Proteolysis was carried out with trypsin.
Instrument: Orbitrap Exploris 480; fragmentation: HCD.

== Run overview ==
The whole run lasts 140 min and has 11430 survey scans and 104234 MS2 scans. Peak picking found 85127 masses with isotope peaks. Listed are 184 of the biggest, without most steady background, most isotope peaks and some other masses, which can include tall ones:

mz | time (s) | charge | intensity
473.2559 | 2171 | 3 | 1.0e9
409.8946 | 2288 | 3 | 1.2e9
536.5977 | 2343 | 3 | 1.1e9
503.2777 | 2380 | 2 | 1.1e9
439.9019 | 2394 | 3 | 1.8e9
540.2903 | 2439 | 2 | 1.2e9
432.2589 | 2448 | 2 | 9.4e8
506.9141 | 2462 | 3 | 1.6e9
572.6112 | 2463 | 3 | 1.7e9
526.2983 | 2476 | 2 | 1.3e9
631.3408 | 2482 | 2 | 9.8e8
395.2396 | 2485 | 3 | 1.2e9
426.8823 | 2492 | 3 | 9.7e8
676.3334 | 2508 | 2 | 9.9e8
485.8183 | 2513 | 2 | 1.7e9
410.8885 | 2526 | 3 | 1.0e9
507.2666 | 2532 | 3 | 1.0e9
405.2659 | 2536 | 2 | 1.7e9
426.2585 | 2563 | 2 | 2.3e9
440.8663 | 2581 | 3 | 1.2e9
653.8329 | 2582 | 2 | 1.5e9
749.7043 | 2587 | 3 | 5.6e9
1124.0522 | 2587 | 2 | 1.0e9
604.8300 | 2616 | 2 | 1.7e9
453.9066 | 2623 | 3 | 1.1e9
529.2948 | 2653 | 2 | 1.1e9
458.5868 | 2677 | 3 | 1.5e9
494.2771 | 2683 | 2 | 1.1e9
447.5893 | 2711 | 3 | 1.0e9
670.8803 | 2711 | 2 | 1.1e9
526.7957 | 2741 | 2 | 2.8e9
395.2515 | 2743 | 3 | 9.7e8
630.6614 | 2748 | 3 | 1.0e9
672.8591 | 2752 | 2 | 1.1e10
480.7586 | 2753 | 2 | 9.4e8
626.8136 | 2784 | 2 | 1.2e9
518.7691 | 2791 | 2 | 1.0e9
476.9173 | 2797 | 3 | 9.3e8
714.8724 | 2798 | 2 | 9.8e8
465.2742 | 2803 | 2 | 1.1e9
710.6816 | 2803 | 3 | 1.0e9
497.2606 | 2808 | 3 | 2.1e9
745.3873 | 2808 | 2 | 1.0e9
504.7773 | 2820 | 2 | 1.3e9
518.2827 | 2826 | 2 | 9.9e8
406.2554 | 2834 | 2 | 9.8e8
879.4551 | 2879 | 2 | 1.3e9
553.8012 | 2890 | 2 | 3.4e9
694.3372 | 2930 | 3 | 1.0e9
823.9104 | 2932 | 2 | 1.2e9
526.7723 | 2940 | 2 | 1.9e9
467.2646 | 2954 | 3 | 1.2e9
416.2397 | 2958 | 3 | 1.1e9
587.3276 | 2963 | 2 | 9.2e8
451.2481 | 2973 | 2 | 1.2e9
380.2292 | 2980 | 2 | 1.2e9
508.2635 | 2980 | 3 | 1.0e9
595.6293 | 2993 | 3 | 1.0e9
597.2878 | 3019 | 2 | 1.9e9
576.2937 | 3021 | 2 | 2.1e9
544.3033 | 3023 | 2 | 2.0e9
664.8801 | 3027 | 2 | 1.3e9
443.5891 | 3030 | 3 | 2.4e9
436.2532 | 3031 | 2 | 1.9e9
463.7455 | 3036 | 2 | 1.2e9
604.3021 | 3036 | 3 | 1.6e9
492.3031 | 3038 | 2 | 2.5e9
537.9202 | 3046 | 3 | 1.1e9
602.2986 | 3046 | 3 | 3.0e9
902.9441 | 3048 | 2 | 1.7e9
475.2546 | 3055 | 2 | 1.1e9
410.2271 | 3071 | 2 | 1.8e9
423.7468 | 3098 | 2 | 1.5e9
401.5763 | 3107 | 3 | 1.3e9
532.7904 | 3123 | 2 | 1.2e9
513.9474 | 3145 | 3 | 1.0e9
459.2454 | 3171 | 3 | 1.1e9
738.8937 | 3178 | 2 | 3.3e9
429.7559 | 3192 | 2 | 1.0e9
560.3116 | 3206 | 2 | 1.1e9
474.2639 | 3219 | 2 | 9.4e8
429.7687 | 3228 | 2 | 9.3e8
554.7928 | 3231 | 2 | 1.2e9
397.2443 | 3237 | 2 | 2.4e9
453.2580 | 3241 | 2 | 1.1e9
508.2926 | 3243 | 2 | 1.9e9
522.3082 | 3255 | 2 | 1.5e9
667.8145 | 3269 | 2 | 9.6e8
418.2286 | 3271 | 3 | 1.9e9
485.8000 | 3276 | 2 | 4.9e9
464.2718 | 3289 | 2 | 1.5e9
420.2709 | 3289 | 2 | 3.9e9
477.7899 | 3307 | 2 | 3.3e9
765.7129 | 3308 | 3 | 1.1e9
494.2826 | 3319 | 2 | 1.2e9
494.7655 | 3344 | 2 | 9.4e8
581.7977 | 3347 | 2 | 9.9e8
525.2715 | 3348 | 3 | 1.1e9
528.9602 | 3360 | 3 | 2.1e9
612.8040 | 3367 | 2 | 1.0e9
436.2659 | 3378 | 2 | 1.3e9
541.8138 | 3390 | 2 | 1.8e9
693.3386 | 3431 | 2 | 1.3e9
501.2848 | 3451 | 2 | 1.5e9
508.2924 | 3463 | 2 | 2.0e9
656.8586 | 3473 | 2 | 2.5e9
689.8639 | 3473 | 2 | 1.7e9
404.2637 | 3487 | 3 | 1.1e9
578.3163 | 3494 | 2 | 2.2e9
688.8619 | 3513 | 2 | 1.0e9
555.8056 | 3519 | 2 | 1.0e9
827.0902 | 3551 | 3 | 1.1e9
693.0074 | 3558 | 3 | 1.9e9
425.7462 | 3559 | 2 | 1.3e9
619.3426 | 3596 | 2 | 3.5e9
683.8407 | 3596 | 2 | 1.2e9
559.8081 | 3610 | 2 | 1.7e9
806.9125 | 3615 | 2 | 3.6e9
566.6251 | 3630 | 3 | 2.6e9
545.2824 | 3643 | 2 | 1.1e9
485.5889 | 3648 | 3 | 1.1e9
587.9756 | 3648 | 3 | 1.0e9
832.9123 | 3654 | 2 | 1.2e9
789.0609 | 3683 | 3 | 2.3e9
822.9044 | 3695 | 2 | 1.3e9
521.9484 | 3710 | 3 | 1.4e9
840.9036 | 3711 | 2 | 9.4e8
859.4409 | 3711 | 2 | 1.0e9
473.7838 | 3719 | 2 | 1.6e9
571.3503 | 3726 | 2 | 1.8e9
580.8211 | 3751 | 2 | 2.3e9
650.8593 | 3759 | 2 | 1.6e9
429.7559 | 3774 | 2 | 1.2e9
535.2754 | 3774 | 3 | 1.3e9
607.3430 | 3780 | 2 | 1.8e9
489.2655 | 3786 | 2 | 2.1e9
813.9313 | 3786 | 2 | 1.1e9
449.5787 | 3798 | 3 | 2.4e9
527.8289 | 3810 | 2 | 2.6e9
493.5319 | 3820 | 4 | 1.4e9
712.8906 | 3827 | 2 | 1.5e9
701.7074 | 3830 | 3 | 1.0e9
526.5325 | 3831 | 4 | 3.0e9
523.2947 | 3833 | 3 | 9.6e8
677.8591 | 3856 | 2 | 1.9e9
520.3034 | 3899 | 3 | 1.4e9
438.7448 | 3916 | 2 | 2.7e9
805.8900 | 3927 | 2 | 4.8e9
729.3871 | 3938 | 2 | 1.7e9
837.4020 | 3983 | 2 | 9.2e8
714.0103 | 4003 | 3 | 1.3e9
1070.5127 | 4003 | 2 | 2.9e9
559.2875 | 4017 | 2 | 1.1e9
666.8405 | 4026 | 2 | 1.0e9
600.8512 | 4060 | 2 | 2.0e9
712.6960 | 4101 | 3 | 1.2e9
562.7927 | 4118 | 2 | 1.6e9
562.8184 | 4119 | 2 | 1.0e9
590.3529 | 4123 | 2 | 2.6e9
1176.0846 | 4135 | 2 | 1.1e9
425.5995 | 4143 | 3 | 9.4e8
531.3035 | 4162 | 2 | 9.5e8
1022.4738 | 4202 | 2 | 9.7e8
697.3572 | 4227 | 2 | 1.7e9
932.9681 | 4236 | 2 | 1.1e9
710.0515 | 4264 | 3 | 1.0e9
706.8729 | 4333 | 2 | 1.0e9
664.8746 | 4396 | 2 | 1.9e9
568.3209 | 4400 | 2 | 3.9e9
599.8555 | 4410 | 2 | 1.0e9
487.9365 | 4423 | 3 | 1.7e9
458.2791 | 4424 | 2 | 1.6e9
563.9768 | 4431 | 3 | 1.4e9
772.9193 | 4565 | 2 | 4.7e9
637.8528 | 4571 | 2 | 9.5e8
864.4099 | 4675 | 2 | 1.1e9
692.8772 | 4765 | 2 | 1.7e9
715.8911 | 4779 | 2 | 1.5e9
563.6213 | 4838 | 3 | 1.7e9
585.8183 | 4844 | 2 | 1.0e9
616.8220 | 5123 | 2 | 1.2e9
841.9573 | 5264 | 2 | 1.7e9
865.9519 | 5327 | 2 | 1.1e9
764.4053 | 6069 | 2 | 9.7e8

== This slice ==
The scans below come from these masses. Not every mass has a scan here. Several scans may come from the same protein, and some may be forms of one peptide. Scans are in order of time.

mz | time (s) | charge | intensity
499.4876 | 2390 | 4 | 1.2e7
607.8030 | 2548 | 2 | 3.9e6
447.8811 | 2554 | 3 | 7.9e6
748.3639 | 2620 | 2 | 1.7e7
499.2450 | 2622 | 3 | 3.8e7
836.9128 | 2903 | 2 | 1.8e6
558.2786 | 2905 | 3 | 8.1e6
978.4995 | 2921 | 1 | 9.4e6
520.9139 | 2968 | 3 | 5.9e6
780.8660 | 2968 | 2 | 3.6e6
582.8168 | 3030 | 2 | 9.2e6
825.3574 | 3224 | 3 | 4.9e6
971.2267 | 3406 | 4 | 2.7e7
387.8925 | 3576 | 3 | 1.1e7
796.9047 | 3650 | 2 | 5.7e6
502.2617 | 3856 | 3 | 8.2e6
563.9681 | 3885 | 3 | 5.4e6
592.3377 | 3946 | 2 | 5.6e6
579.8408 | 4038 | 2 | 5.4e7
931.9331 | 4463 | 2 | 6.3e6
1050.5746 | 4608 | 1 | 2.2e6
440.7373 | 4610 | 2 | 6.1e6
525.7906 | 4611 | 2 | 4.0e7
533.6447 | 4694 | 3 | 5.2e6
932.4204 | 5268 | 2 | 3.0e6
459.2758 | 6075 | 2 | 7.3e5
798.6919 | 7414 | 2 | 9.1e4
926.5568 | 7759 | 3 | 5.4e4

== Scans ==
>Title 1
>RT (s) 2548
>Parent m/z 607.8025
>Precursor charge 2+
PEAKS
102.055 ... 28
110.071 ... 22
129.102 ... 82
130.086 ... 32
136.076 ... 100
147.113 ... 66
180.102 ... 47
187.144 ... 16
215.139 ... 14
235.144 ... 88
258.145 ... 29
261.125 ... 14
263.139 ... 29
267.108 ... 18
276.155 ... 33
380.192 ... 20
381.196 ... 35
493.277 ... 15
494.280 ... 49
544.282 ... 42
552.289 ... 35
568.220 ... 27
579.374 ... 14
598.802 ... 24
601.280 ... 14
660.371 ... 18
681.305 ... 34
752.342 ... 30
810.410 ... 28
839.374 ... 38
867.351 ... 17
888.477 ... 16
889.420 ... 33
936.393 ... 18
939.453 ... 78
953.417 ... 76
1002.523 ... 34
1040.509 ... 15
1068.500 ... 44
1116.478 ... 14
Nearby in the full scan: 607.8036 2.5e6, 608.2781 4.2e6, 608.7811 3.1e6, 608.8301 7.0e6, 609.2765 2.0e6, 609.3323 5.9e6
Interpreted peaks: y(1) +K (147.11) | y(2) +E (276.16) | y(10)^2+ (552.29) | b(8) (810.41) | b(9) +E (939.45) | b(10) +E (1068.50) | y(1)-H2O (129.10) | y(1)-NH3 (130.09) | y(2)-H2O (258.15) | parent-H2O^2+ (598.80) | imm E (102.06)
Call: (-17.03)-QGGVRESLEEK
Match confidence: moderate
Likely also present: VYNSALNM(+15.99)C(+57.02)K, charge 2, m/z 608.28; its peaks: b(2) (263.14) | y(4) (568.22) | y(5) (681.31) | y(6) (752.34) | y(7) (839.37) | y(8) (953.42) | y(9) (1116.48)

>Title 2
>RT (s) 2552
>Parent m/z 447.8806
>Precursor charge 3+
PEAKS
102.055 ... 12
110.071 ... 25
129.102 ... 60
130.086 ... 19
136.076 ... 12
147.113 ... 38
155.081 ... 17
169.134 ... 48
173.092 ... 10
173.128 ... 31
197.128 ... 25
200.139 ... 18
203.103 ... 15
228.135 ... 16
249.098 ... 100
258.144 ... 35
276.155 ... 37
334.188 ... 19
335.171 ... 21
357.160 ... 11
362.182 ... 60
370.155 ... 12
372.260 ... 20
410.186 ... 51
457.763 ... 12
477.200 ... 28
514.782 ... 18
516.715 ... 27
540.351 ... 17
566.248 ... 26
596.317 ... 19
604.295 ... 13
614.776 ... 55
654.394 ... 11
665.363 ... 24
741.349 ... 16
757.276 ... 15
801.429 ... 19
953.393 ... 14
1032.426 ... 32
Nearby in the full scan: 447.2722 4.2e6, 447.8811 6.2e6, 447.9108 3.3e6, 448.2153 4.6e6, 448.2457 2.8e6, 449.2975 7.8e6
Interpreted peaks: y(1) +K (147.11) | y(2) +E (276.16) | y(5) +NVD (604.30) | y(6) +H (741.35) | y(8) +C(+57.02)M (1032.43) | y(8)^2+ (516.72) | y(9)^2+ +V (566.25) | y(10)^2+ +P (614.78) | y(10)^3+ (410.19) | y(1)-H2O (129.10) | y(1)-NH3 (130.09) | y(2)-H2O (258.14) | internal PVC(+57.02) (357.16) | imm E (102.06) | imm H (110.07)
Call: IPVC(+57.02)MHNVDEK
Match confidence: very strong
Likely also present: EAINIM(+15.99)NPAPKK, charge 3, m/z 447.91; its peaks: y(3) (372.26) | y(5) (540.35) | y(6) (654.39) | y(7) (801.43)

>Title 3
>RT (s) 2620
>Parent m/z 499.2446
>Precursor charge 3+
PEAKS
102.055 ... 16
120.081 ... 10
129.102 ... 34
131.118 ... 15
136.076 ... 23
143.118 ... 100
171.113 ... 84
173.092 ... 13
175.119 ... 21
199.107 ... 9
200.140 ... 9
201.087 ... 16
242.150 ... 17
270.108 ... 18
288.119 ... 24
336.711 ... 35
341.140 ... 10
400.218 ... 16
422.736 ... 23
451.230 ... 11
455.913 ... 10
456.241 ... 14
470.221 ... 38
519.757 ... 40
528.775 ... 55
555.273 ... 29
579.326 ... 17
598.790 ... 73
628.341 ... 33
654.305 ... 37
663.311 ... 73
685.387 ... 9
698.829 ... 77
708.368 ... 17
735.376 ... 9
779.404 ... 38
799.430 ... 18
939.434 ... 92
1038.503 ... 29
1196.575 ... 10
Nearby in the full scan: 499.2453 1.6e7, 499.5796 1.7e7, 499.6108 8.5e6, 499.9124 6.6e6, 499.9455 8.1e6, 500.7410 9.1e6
Interpreted peaks: y(1) +R (175.12) | y(3) +FE (451.23) | y(4) +K (579.33) | y(5) +E (708.37) | y(6) +A (779.40) | y(7) +C(+57.02) (939.43) | y(7)^2+ (470.22) | y(8) +V (1038.50) | y(8)^2+ (519.76) | y(9)^2+ +A (555.27) | y(10) +S (1196.58) | y(10)^2+ (598.79) | y(11)^2+ +E (663.31) | y(12)^2+ +A (698.83) | b(2) +VA (171.11) | y(11)-H2O^2+ (654.31) | a(2) (143.12) | internal AE-CO (173.09) | internal AE (201.09) | internal AES-H2O (270.11) | internal AES (288.12) | imm E (102.06) | imm F (120.08)
Call: VAESAVC(+57.02)AEKFER
Match confidence: very strong

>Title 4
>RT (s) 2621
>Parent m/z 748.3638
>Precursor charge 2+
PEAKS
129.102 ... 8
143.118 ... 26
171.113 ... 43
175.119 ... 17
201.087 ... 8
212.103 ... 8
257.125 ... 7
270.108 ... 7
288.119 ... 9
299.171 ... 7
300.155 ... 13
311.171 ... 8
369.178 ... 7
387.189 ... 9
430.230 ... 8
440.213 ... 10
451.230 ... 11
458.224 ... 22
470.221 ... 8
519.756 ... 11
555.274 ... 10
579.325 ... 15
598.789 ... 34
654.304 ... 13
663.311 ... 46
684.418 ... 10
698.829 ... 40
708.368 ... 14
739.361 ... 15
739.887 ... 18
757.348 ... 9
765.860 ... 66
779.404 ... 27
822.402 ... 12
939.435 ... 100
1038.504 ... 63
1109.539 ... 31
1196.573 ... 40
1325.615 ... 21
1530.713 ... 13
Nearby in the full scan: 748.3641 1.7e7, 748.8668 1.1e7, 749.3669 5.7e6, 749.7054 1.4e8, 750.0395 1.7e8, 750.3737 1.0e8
Same neutral mass as scan 3, in a different charge state and at about the same time. Shared peaks include that scan's y(7)^2+, y(8), y(8)^2+, y(9)^2+, y(10), y(10)^2+, y(11)^2+ and y(12)^2+.
Interpreted peaks: y(1) +R (175.12) | y(3) +FE (451.23) | y(4) +K (579.33) | y(5) +E (708.37) | y(6) +A (779.40) | y(7) +C(+57.02) (939.44) | y(7)^2+ (470.22) | y(8) +V (1038.50) | y(8)^2+ (519.76) | y(9) +A (1109.54) | y(9)^2+ (555.27) | y(10) +S (1196.57) | y(10)^2+ (598.79) | y(11) +E (1325.62) | y(11)^2+ (663.31) | y(12)^2+ +A (698.83) | b(2) +VA (171.11) | b(3) +E (300.16) | b(4) +S (387.19) | b(5) +A (458.22) | y(11)-H2O^2+ (654.30) | b(4)-H2O (369.18) | b(5)-H2O (440.21) | a(2) (143.12) | a(5) (430.23) | parent-H2O^2+ (739.36) | internal AE (201.09) | internal AES-H2O (270.11) | internal AES (288.12)
Call: VAESAVC(+57.02)AEKFER
Match confidence: very strong

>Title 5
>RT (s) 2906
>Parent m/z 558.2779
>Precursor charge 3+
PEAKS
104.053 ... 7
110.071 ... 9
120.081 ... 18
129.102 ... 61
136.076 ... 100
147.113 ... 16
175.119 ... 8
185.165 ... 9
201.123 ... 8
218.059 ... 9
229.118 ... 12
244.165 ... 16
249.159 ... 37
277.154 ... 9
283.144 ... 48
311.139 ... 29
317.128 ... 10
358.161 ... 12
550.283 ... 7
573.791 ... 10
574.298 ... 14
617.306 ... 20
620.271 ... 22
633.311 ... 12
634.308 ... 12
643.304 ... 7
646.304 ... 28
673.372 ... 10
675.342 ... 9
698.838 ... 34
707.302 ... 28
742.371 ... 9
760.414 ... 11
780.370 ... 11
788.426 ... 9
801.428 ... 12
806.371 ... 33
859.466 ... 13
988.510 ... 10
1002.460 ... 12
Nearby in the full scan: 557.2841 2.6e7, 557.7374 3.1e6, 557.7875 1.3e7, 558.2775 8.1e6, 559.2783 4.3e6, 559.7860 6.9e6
Interpreted peaks: y(1) +K (147.11) | y(5) (675.34) | y(6) +L (788.43) | y(7) +A (859.47) | y(8) +E (988.51) | y(10)^2+ +GT (573.79) | y(11)^2+ +S (617.31) | y(12)^2+ +Y (698.84) | y(13)^2+ +Y (780.37) | b(2) +LY (277.15) | y(1)-H2O (129.10) | a(2) (249.16) | imm Y (136.08) | y(10)^2+ isotope (574.30)
Call: LYYSGTEALQDREK
Match confidence: very strong

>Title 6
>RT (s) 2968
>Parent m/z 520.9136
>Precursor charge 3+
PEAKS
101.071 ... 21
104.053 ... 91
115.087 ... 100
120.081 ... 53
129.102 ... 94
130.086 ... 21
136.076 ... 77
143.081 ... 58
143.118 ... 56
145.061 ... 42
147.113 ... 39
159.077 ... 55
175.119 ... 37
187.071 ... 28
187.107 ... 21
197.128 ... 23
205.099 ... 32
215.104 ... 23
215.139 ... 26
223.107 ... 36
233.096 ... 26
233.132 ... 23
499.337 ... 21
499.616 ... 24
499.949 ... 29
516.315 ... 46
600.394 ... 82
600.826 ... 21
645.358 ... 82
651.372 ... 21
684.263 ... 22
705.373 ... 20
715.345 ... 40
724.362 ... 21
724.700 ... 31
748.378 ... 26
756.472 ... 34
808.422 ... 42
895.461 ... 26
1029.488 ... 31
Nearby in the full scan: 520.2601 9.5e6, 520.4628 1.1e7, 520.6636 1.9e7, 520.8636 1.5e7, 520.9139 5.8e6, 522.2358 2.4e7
Interpreted peaks: y(1) +K (147.11) | y(8) (1029.49) | y(12)^2+ (715.35) | b(2) +MT (233.10) | y(1)-H2O (129.10) | y(1)-NH3 (130.09) | a(2) (205.10) | imm M (104.05) | imm F (120.08) | imm Y (136.08)
Call: MTEGIYDKEEFAK
Match confidence: strong

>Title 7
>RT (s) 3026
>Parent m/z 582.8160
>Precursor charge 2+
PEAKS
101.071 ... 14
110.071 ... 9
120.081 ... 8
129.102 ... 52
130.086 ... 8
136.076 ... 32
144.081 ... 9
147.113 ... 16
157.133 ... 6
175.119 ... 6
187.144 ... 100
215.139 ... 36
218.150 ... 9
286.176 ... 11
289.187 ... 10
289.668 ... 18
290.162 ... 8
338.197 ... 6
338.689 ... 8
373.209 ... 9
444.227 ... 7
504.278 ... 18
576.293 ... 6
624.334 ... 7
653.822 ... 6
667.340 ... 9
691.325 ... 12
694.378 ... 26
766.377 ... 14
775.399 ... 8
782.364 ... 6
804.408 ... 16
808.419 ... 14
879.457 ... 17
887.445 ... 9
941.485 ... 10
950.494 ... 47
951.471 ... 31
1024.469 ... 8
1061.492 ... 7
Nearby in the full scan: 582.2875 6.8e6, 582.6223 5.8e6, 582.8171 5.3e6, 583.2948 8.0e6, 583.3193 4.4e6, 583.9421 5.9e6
Interpreted peaks: y(1) +K (147.11) | y(6) (694.38) | y(7) +N (808.42) | y(8) +A (879.46) | y(9) +A (950.49) | b(2) +TL (215.14) | b(3) +A (286.18) | y(1)-H2O (129.10) | y(1)-NH3 (130.09) | y(5)-H2O^2+ (290.16) | y(6)-H2O^2+ (338.69) | a(2) (187.14) | imm Y (136.08)
Call: TLAANPSYSIK
Match confidence: very strong

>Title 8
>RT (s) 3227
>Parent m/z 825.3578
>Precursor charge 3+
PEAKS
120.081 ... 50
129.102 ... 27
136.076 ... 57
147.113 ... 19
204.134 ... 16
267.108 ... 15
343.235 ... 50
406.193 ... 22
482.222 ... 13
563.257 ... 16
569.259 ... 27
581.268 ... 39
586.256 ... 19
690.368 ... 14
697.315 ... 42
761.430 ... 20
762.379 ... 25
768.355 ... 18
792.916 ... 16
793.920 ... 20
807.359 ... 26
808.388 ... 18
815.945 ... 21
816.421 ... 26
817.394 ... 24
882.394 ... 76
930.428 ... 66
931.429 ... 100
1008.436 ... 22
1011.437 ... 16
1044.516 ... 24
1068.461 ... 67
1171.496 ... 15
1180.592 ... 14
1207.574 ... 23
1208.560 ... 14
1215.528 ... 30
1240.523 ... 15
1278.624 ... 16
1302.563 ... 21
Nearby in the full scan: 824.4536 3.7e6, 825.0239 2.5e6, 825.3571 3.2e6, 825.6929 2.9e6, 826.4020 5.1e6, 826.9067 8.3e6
Interpreted peaks: y(1) +K (147.11) | y(2) +G (204.13) | y(4) +SD (406.19) | y(5) +Y (569.26) | y(7) +GA (697.32) | y(8) +A (768.36) | y(10) +GG (882.39) | y(11) +E (1011.44) | y(12) +G (1068.46) | y(13) +F (1215.53) | y(14) +S (1302.56) | b(2) +EH (267.11) | b(5) +TVN (581.27) | b(7) +PE (807.36) | b(9) +SN (1008.44) | b(10) +Y (1171.50) | b(10)^2+ (586.26) | y(1)-H2O (129.10) | b(5)-H2O (563.26) | b(11)-H2O (1240.52) | imm F (120.08) | imm Y (136.08)
Call: EHTVNPESNYSFGEGGAGAYSDGK at M+1
Match confidence: strong

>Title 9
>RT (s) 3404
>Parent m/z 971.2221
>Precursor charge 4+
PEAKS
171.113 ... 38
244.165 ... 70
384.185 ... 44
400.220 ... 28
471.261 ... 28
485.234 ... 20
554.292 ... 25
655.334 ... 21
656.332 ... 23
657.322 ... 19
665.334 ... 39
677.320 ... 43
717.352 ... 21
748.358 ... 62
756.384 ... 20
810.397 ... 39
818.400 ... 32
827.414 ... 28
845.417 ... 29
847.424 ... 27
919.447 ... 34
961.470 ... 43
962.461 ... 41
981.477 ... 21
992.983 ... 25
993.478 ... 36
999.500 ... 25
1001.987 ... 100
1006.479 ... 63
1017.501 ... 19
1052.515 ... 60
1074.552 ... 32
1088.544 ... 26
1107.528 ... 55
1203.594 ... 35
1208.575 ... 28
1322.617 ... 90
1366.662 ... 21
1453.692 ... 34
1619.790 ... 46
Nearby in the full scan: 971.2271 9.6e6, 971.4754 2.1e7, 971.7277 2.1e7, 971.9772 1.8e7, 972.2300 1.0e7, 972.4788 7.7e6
Interpreted peaks: none made
Call: none found
Part of the spectrum fits: TGTTQSYELNVAGGTDATR, charge 2, m/z 971.46; its peaks: y(7) (677.32) | y(8) (748.36) | y(9) (847.42) | y(10) (961.47) | y(11) (1074.55) | y(12) (1203.59) | b(13) (1322.62) | y(13) (1366.66) | y(14) (1453.69)

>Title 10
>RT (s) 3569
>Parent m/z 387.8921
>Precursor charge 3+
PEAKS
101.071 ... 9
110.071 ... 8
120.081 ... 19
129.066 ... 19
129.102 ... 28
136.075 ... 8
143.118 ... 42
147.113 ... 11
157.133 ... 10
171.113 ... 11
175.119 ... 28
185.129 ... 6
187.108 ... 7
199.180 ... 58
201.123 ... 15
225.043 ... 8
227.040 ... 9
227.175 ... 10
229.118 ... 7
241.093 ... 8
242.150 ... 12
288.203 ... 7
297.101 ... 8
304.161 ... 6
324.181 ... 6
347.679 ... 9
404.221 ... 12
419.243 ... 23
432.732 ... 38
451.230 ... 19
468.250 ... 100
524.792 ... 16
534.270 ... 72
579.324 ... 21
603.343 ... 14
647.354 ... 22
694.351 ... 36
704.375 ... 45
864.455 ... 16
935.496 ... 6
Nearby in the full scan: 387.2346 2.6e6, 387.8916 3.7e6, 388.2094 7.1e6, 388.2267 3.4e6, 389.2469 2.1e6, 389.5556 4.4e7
Interpreted peaks: y(1) +R (175.12) | y(2) +E (304.16) | y(3) +F (451.23) | y(4) +K (579.32) | y(5) +D (694.35) | y(5)^2+ (347.68) | y(6)^2+ +L (404.22) | y(7) +G (864.46) | y(7)^2+ (432.73) | y(8) +A (935.50) | y(8)^2+ (468.25) | y(9)^2+ +I (524.79) | b(2) +LI (227.18) | a(2) (199.18) | internal AG-CO (101.07) | internal AG (129.07) | internal GL-CO (143.12) | internal IA-CO (157.13) | internal GL (171.11) | internal IA (185.13) | internal LD-CO (201.12) | internal LD (229.12) | internal IAG (242.15) | imm F (120.08)
Call: LIAGLDKFER
Match confidence: very strong

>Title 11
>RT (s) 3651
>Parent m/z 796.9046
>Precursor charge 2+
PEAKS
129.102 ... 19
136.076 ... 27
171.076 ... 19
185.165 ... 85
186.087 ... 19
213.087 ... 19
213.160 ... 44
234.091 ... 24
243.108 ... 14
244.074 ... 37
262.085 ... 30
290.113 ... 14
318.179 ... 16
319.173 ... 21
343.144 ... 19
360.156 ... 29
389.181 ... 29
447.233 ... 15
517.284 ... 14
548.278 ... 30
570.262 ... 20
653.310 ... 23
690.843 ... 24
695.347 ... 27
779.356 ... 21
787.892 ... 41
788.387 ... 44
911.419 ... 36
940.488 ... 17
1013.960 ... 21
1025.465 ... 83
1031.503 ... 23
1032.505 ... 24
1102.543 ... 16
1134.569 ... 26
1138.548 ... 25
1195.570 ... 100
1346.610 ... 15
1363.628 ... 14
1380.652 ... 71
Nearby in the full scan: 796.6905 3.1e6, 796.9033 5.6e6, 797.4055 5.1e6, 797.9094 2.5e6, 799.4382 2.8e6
Interpreted peaks: y(3) +SGR (319.17) | y(4) +Q (447.23) | y(5) +T (548.28) | y(6) +F (695.35) | y(8) +DT (911.42) | y(9) +N (1025.47) | y(10) +L (1138.55) | y(11) +G (1195.57) | y(13) +GQ (1380.65) | b(2) +VI (213.16) | y(12)-H2O^2+ (653.31) | y(13)-NH3 (1363.63) | a(2) (185.17) | parent-H2O^2+ (787.89) | parent-NH3^2+ (788.39) | internal GQ (186.09) | internal GQG (243.11)
Call: VIGQGLNDTFTQSGR
Match confidence: very strong

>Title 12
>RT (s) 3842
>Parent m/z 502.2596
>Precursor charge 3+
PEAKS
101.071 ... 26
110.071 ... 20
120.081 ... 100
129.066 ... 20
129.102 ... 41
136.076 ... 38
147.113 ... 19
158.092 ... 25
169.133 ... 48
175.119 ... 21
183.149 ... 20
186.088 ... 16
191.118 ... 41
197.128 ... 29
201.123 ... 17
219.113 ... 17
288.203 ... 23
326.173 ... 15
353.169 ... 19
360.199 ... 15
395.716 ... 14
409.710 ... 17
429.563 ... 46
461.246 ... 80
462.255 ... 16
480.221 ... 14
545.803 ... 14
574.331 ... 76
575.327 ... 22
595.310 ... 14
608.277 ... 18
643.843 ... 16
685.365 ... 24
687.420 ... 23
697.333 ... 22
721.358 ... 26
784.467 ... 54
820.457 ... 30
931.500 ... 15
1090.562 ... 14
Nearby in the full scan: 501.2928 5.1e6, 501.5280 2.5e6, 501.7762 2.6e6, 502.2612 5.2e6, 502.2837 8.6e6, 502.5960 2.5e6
Interpreted peaks: y(1) +K (147.11) | y(7) (685.37) | y(10) +EYI (1090.56) | y(11)^2+ +V (595.31) | y(12)^2+ +P (643.84) | y(12)^3+ (429.56) | b(2) +FA (219.11) | y(1)-H2O (129.10) | a(2) (191.12) | internal PVE (326.17) | imm H (110.07) | imm F (120.08) | imm Y (136.08)
Call: FAPVEYISSHAVGK
Match confidence: moderate

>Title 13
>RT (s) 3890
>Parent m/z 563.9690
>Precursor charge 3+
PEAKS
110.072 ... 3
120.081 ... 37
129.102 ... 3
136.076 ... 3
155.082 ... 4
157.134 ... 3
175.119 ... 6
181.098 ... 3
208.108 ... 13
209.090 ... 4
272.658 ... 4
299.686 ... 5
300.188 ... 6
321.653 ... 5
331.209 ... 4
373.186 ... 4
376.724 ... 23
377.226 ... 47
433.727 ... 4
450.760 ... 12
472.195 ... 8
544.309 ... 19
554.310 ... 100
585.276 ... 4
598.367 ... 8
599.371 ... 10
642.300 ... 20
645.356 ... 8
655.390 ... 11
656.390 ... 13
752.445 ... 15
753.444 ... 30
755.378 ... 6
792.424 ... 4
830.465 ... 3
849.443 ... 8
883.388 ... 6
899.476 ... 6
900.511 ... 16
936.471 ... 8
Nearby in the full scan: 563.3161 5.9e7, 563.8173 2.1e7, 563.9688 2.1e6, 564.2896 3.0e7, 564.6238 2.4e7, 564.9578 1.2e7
Interpreted peaks: y(1) +R (175.12) | y(4) +IEH (554.31) | y(7)^2+ +PQS (433.73) | y(8)-NH3 (936.47) | imm H (110.07)
Call: EAPLNVISPQSIEHR
Match confidence: weak
Likely also present: HGYNIGLSGFTPAGTAK, charge 3, m/z 564.29; its peaks: b(4) (472.20) | y(6) (544.31) | b(5) (585.28) | b(6) (642.30) | y(7) (645.36) | y(8) (792.42) | y(9) (849.44)

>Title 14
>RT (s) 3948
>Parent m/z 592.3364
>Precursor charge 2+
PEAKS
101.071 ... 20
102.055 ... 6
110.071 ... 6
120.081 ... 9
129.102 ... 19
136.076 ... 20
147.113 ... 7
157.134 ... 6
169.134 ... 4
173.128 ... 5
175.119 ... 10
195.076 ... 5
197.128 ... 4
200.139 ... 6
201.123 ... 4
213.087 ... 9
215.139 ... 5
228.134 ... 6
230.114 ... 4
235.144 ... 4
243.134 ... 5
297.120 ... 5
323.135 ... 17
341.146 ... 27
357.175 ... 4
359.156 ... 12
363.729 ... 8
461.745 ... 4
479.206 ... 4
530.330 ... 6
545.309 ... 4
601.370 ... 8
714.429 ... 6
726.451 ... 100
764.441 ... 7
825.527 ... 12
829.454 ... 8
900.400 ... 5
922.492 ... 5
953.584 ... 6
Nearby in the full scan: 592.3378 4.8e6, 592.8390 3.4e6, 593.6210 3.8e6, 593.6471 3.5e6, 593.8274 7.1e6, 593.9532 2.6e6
Interpreted peaks: y(1) +R (175.12) | y(4) +LIE (530.33) | y(6) +PV (726.45) | y(6)^2+ (363.73) | y(8) +QV (953.58) | b(3) +ETQ (359.16) | b(2)-H2O (213.09) | b(3)-H2O (341.15) | a(1) (102.06) | internal VP-CO (169.13) | internal VP (197.13) | internal QV-CO (200.14) | internal IE-CO (215.14) | internal QV (228.13) | internal TQ (230.11) | internal IE (243.13) | imm Q (101.07)
Call: ETQVPVLIER
Match confidence: very strong

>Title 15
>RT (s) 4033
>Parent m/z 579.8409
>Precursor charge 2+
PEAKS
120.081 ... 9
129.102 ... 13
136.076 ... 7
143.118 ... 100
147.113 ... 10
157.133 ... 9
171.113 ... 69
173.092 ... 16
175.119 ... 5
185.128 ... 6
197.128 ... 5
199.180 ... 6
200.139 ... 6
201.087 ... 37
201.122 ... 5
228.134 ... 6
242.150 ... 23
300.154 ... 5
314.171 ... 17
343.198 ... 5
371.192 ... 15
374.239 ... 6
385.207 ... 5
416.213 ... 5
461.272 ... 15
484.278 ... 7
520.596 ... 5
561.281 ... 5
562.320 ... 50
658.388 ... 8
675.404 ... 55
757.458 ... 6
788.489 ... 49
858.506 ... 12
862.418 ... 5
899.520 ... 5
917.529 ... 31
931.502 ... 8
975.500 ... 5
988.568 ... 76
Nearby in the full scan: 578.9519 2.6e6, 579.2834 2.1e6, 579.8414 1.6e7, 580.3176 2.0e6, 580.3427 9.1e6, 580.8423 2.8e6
Interpreted peaks: y(1) +K (147.11) | y(3) +NL (374.24) | y(4) +S (461.27) | y(5) +T (562.32) | y(6) +I (675.40) | y(7) +L (788.49) | y(8) +E (917.53) | y(9) +A (988.57) | b(2) +AV (171.11) | b(3) +A (242.15) | b(4) +E (371.19) | b(5) +L (484.28) | y(1)-H2O (129.10) | y(8)-H2O (899.52) | a(2) (143.12) | a(4) (343.20) | internal AE-CO (173.09) | internal NL-CO (200.14) | internal AE (201.09) | internal NL (228.13) | internal VAE (300.15) | internal AEL (314.17) | internal ITSN (416.21)
Call: AVAELITSNLK
Match confidence: very strong

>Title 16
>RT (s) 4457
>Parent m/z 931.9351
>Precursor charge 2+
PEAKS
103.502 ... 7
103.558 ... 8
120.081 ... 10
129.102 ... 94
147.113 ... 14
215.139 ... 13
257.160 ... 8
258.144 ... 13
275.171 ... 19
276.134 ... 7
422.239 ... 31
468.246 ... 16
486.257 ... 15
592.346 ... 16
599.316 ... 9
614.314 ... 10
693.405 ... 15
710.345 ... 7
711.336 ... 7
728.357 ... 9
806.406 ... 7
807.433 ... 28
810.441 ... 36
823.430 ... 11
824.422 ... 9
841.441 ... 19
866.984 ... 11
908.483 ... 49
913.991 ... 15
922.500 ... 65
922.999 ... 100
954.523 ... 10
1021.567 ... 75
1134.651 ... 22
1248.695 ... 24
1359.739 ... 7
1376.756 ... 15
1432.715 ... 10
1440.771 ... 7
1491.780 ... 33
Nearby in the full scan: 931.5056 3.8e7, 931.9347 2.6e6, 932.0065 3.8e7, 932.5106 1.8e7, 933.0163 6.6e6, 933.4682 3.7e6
Interpreted peaks: y(13) (1432.72)
Call: NGDGSPVEC(+57.02)VISDSTIGR
Match confidence: weak
Close rivals: KMKDDDASFIGSQYEK at M+1 (very weak)
The fragments do not clearly separate these candidates.
Likely also present: ELKDQNILTNTGLFQK, charge 2, m/z 931.50; its peaks: y(1) (147.11) | y(2) (275.17) | y(3) (422.24) | b(4) (486.26) | y(5) (592.35) | b(5) (614.31) | b(6) (728.36) | y(7) (807.43) | b(7) (841.44) | y(8) (908.48) | b(8) (954.52) | y(9) (1021.57) | y(10) (1134.65) | y(11) (1248.70) | y(12) (1376.76) | b(13) (1440.77) | y(13) (1491.78)

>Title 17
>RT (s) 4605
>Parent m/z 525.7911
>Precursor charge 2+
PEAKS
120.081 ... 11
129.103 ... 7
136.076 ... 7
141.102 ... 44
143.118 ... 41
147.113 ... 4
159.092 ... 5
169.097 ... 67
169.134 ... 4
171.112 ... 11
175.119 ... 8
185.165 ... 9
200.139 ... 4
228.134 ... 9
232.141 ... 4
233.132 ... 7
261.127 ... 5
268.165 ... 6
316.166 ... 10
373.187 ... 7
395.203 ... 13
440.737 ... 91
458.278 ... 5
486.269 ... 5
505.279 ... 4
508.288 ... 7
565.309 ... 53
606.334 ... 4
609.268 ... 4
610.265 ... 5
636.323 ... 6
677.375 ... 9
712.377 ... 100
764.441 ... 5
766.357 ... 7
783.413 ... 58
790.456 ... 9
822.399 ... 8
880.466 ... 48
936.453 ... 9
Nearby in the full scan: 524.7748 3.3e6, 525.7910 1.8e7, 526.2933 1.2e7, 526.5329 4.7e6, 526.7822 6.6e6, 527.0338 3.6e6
Interpreted peaks: y(1) +R (175.12) | y(2) +G (232.14) | y(3) +Y (395.20) | y(4) +I (508.29) | y(5) +G (565.31) | y(6) +F (712.38) | y(7) +A (783.41) | y(8) +P (880.47) | y(8)^2+ (440.74) | b(2) +GL (171.11) | b(3) +P (268.17) | b(5) +AF (486.27) | a(2) (143.12) | a(5) (458.28) | internal PA-CO (141.10) | internal PA (169.10) | internal PAF (316.17) | internal PAFG (373.19) | imm F (120.08) | imm Y (136.08)
Call: GLPAFGIYGR
Match confidence: very strong

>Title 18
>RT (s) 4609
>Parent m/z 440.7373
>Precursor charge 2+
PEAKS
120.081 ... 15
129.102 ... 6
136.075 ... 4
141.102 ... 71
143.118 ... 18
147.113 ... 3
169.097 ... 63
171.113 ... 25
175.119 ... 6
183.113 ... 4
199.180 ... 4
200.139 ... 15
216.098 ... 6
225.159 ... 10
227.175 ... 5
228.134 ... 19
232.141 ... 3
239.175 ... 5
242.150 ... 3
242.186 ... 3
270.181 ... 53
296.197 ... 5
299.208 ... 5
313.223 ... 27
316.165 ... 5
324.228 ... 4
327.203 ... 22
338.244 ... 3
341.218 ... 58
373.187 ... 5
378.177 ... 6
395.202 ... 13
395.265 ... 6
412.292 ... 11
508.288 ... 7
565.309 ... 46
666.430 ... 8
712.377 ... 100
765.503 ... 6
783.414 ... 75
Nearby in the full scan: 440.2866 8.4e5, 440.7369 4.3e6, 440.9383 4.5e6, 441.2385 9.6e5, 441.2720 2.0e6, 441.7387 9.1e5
Against scan 17, this peptide measures about 170.11 Da lighter. The two peak together, so the shorter may have broken off the longer in the ion source. Recurring here: scan 17's y(1), y(2), y(3), y(4), y(5), y(6) and y(7). Shifted by that mass: scan 17's b(5) to 316.17 (b(3) here).
Interpreted peaks: y(1) +R (175.12) | y(2) +G (232.14) | y(3) +Y (395.20) | y(4) +I (508.29) | y(5) +G (565.31) | y(6) +F (712.38) | y(7) +A (783.41) | b(2) +PA (169.10) | b(3) +F (316.17) | b(4) +G (373.19) | y(3)-NH3 (378.18) | a(2) (141.10) | internal GI-CO (143.12) | internal GI (171.11) | imm F (120.08) | imm Y (136.08)
Call: PAFGIYGR
Match confidence: very strong

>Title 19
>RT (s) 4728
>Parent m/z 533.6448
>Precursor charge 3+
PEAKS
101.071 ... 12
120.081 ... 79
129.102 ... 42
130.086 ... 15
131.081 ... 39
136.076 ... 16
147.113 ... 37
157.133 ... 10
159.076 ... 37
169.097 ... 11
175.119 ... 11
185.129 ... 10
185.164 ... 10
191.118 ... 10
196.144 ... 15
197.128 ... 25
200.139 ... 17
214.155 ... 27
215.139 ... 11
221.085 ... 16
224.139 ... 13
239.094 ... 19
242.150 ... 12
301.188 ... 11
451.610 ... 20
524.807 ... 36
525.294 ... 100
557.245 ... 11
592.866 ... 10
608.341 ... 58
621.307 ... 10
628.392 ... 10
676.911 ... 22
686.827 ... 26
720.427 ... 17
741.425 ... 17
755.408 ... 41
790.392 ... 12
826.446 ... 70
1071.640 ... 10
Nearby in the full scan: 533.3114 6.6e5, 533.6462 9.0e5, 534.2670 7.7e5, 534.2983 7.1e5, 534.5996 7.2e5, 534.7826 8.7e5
Interpreted peaks: y(1) +K (147.11) | y(9) (1071.64) | y(10)^2+ +L (592.87) | y(12)^2+ +PA (676.91) | y(12)^3+ (451.61) | y(13)^2+ +S (720.43) | b(2) +SA (159.08) | y(1)-H2O (129.10) | y(1)-NH3 (130.09) | a(2) (131.08) | imm Q (101.07)
Call: SASPALAIEKLEQLK at M+1
Match confidence: strong

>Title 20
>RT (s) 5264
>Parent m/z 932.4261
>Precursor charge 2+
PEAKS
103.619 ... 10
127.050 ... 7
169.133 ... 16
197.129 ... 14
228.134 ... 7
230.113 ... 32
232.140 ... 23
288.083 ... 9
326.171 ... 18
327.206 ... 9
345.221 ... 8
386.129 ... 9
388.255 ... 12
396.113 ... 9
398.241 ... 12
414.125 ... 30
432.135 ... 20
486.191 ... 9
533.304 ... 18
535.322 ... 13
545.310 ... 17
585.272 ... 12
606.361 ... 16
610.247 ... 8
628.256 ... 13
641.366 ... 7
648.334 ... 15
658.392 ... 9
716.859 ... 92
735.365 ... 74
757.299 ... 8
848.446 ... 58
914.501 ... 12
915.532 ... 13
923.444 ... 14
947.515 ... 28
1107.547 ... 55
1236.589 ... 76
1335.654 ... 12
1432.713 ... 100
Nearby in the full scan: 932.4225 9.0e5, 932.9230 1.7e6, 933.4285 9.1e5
Interpreted peaks: y(2) +GR (232.14) | y(3) +I (345.22) | y(5) +ST (533.30) | y(6) +D (648.33) | y(7) +S (735.37) | y(8) +I (848.45) | y(9) +V (947.52) | y(10) +C(+57.02) (1107.55) | y(11) +E (1236.59) | y(12) +V (1335.65) | y(13) +P (1432.71) | y(13)^2+ (716.86) | b(3) +N(+0.98)GD (288.08) | b(5) +GS (432.14) | b(7) +PV (628.26) | b(8) +E (757.30) | b(5)-H2O (414.13) | b(7)-H2O (610.25) | internal PV-CO (169.13) | internal PV (197.13) | internal PVE (326.17) | internal PVEC(+57.02)V (585.27)
Call: N(+0.98)GDGSPVEC(+57.02)VISDSTIGR
Match confidence: very strong

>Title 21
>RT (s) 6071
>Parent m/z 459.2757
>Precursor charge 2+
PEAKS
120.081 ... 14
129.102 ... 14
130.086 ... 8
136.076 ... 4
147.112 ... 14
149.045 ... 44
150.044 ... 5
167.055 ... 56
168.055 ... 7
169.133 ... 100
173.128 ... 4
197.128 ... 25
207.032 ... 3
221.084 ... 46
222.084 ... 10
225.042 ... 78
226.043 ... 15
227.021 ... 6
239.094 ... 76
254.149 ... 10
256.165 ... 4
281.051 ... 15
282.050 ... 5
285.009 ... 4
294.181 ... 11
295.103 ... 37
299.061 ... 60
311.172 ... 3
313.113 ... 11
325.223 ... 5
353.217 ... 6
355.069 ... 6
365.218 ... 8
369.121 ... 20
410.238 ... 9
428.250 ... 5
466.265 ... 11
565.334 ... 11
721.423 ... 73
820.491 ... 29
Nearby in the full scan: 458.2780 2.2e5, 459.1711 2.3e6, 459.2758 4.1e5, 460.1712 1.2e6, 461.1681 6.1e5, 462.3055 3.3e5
Interpreted peaks: y(1) +K (147.11) | y(2) +F (294.18) | y(3) +A (365.22) | y(5) +SL (565.33) | b(3) +(-17.03)-QKL (353.22) | y(1)-H2O (129.10) | y(1)-NH3 (130.09) | a(3) (325.22) | imm F (120.08)
Call: (-17.03)-QKLSLAFK
Match confidence: weak

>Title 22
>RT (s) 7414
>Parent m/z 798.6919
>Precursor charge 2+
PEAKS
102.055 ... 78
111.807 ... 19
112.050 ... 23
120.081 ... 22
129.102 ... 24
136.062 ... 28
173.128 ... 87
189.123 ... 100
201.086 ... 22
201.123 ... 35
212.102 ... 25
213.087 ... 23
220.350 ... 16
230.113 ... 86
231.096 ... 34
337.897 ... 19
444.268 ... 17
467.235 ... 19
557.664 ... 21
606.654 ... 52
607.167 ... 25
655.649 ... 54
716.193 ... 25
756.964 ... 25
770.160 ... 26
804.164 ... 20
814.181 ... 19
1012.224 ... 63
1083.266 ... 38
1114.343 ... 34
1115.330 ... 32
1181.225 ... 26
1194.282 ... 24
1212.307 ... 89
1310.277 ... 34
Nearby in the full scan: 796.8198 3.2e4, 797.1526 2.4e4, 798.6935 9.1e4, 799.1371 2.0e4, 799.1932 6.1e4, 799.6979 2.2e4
Interpreted peaks: none made
Call: unknown

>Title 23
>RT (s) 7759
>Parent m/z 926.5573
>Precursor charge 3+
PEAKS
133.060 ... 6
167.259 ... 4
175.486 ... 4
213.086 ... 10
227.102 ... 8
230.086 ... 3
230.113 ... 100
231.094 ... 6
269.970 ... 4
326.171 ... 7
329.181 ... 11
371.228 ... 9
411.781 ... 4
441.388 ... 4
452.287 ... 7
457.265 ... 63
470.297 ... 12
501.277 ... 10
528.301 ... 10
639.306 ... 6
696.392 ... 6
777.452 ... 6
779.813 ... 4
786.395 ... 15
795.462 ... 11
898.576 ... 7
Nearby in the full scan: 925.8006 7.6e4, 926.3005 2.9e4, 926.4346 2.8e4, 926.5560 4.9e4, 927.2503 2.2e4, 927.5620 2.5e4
Interpreted peaks: none made
Call: unknown

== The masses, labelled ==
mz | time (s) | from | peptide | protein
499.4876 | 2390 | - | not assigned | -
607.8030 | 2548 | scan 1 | (-17.03)-QGGVRESLEEK (uncertain) | fucI, if the peptide is right
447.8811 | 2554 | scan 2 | IPVC(+57.02)MHNVDEK | fucI
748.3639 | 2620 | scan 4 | VAESAVC(+57.02)AEKFER | fucI
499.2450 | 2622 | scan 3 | VAESAVC(+57.02)AEKFER | fucI
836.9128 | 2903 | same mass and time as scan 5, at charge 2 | LYYSGTEALQDREK | exo-alpha-sialidase (A0A6N2WFV5)
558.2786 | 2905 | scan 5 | LYYSGTEALQDREK | exo-alpha-sialidase (A0A6N2WFV5)
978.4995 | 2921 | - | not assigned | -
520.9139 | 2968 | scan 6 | MTEGIYDKEEFAK | fucI
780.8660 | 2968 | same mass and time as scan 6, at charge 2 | MTEGIYDKEEFAK | fucI
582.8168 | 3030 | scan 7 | TLAANPSYSIK | exo-alpha-sialidase (A0A6N2WFV5)
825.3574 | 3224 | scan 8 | EHTVNPESNYSFGEGGAGAYSDGK at M+1 | -
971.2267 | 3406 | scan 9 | not assigned | -
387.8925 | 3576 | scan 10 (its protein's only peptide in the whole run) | LIAGLDKFER | Sigma-70 family RNA polymerase sigma factor (A0AB37MCL9) (rests on one peptide)
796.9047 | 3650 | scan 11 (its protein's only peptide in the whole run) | VIGQGLNDTFTQSGR | Endonuclease/Exonuclease/phosphatase family protein (A0A6N2UZF0) (rests on one peptide)
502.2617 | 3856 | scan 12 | FAPVEYISSHAVGK (uncertain) | exo-alpha-sialidase (A0A6N2WFV5), if the peptide is right
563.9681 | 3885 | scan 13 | EAPLNVISPQSIEHR (uncertain) | exo-alpha-sialidase (A0A6N2WFV5), if the peptide is right
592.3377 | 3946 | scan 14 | ETQVPVLIER | exo-alpha-sialidase (A0A6N2WFV5)
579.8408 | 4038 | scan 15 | AVAELITSNLK | fucI
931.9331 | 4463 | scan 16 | NGDGSPVEC(+57.02)VISDSTIGR (uncertain) | fucI, if the peptide is right
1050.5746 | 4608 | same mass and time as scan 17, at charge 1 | GLPAFGIYGR | fucI
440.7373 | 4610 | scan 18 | PAFGIYGR | fucI
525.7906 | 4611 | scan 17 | GLPAFGIYGR | fucI
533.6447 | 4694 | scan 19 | SASPALAIEKLEQLK at M+1 | Tetratricopeptide repeat protein (A0AAQ0LMQ7)
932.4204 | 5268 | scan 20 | N(+0.98)GDGSPVEC(+57.02)VISDSTIGR | fucI
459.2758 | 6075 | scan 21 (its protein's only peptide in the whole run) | (-17.03)-QKLSLAFK (uncertain) | YihY/virulence factor BrkB family protein (A0AAW4ZC06), if the peptide is right (rests on one peptide)
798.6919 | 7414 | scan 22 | not assigned | -
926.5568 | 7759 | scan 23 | not assigned | -

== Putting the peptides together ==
- Scans 2, 3, 4, 6, 15, 17, 18 and 20: 7 peptides of L-fucose isomerase (fucI, A0AAQ0LR05, Bacteroides intestinalis). These scans cover residues 34-75, 130-139, 215-227 and 549-559 of its 590 residues. Scans 1 and 16 may belong here too.
- Scans 5, 7 and 14: 3 peptides of exo-alpha-sialidase (BILFYP9_03327, A0A6N2WFV5, Bacteroides intestinalis). These scans cover residues 31-40, 79-92 and 109-119 of its 546 residues. Scans 12 and 13 may belong here too.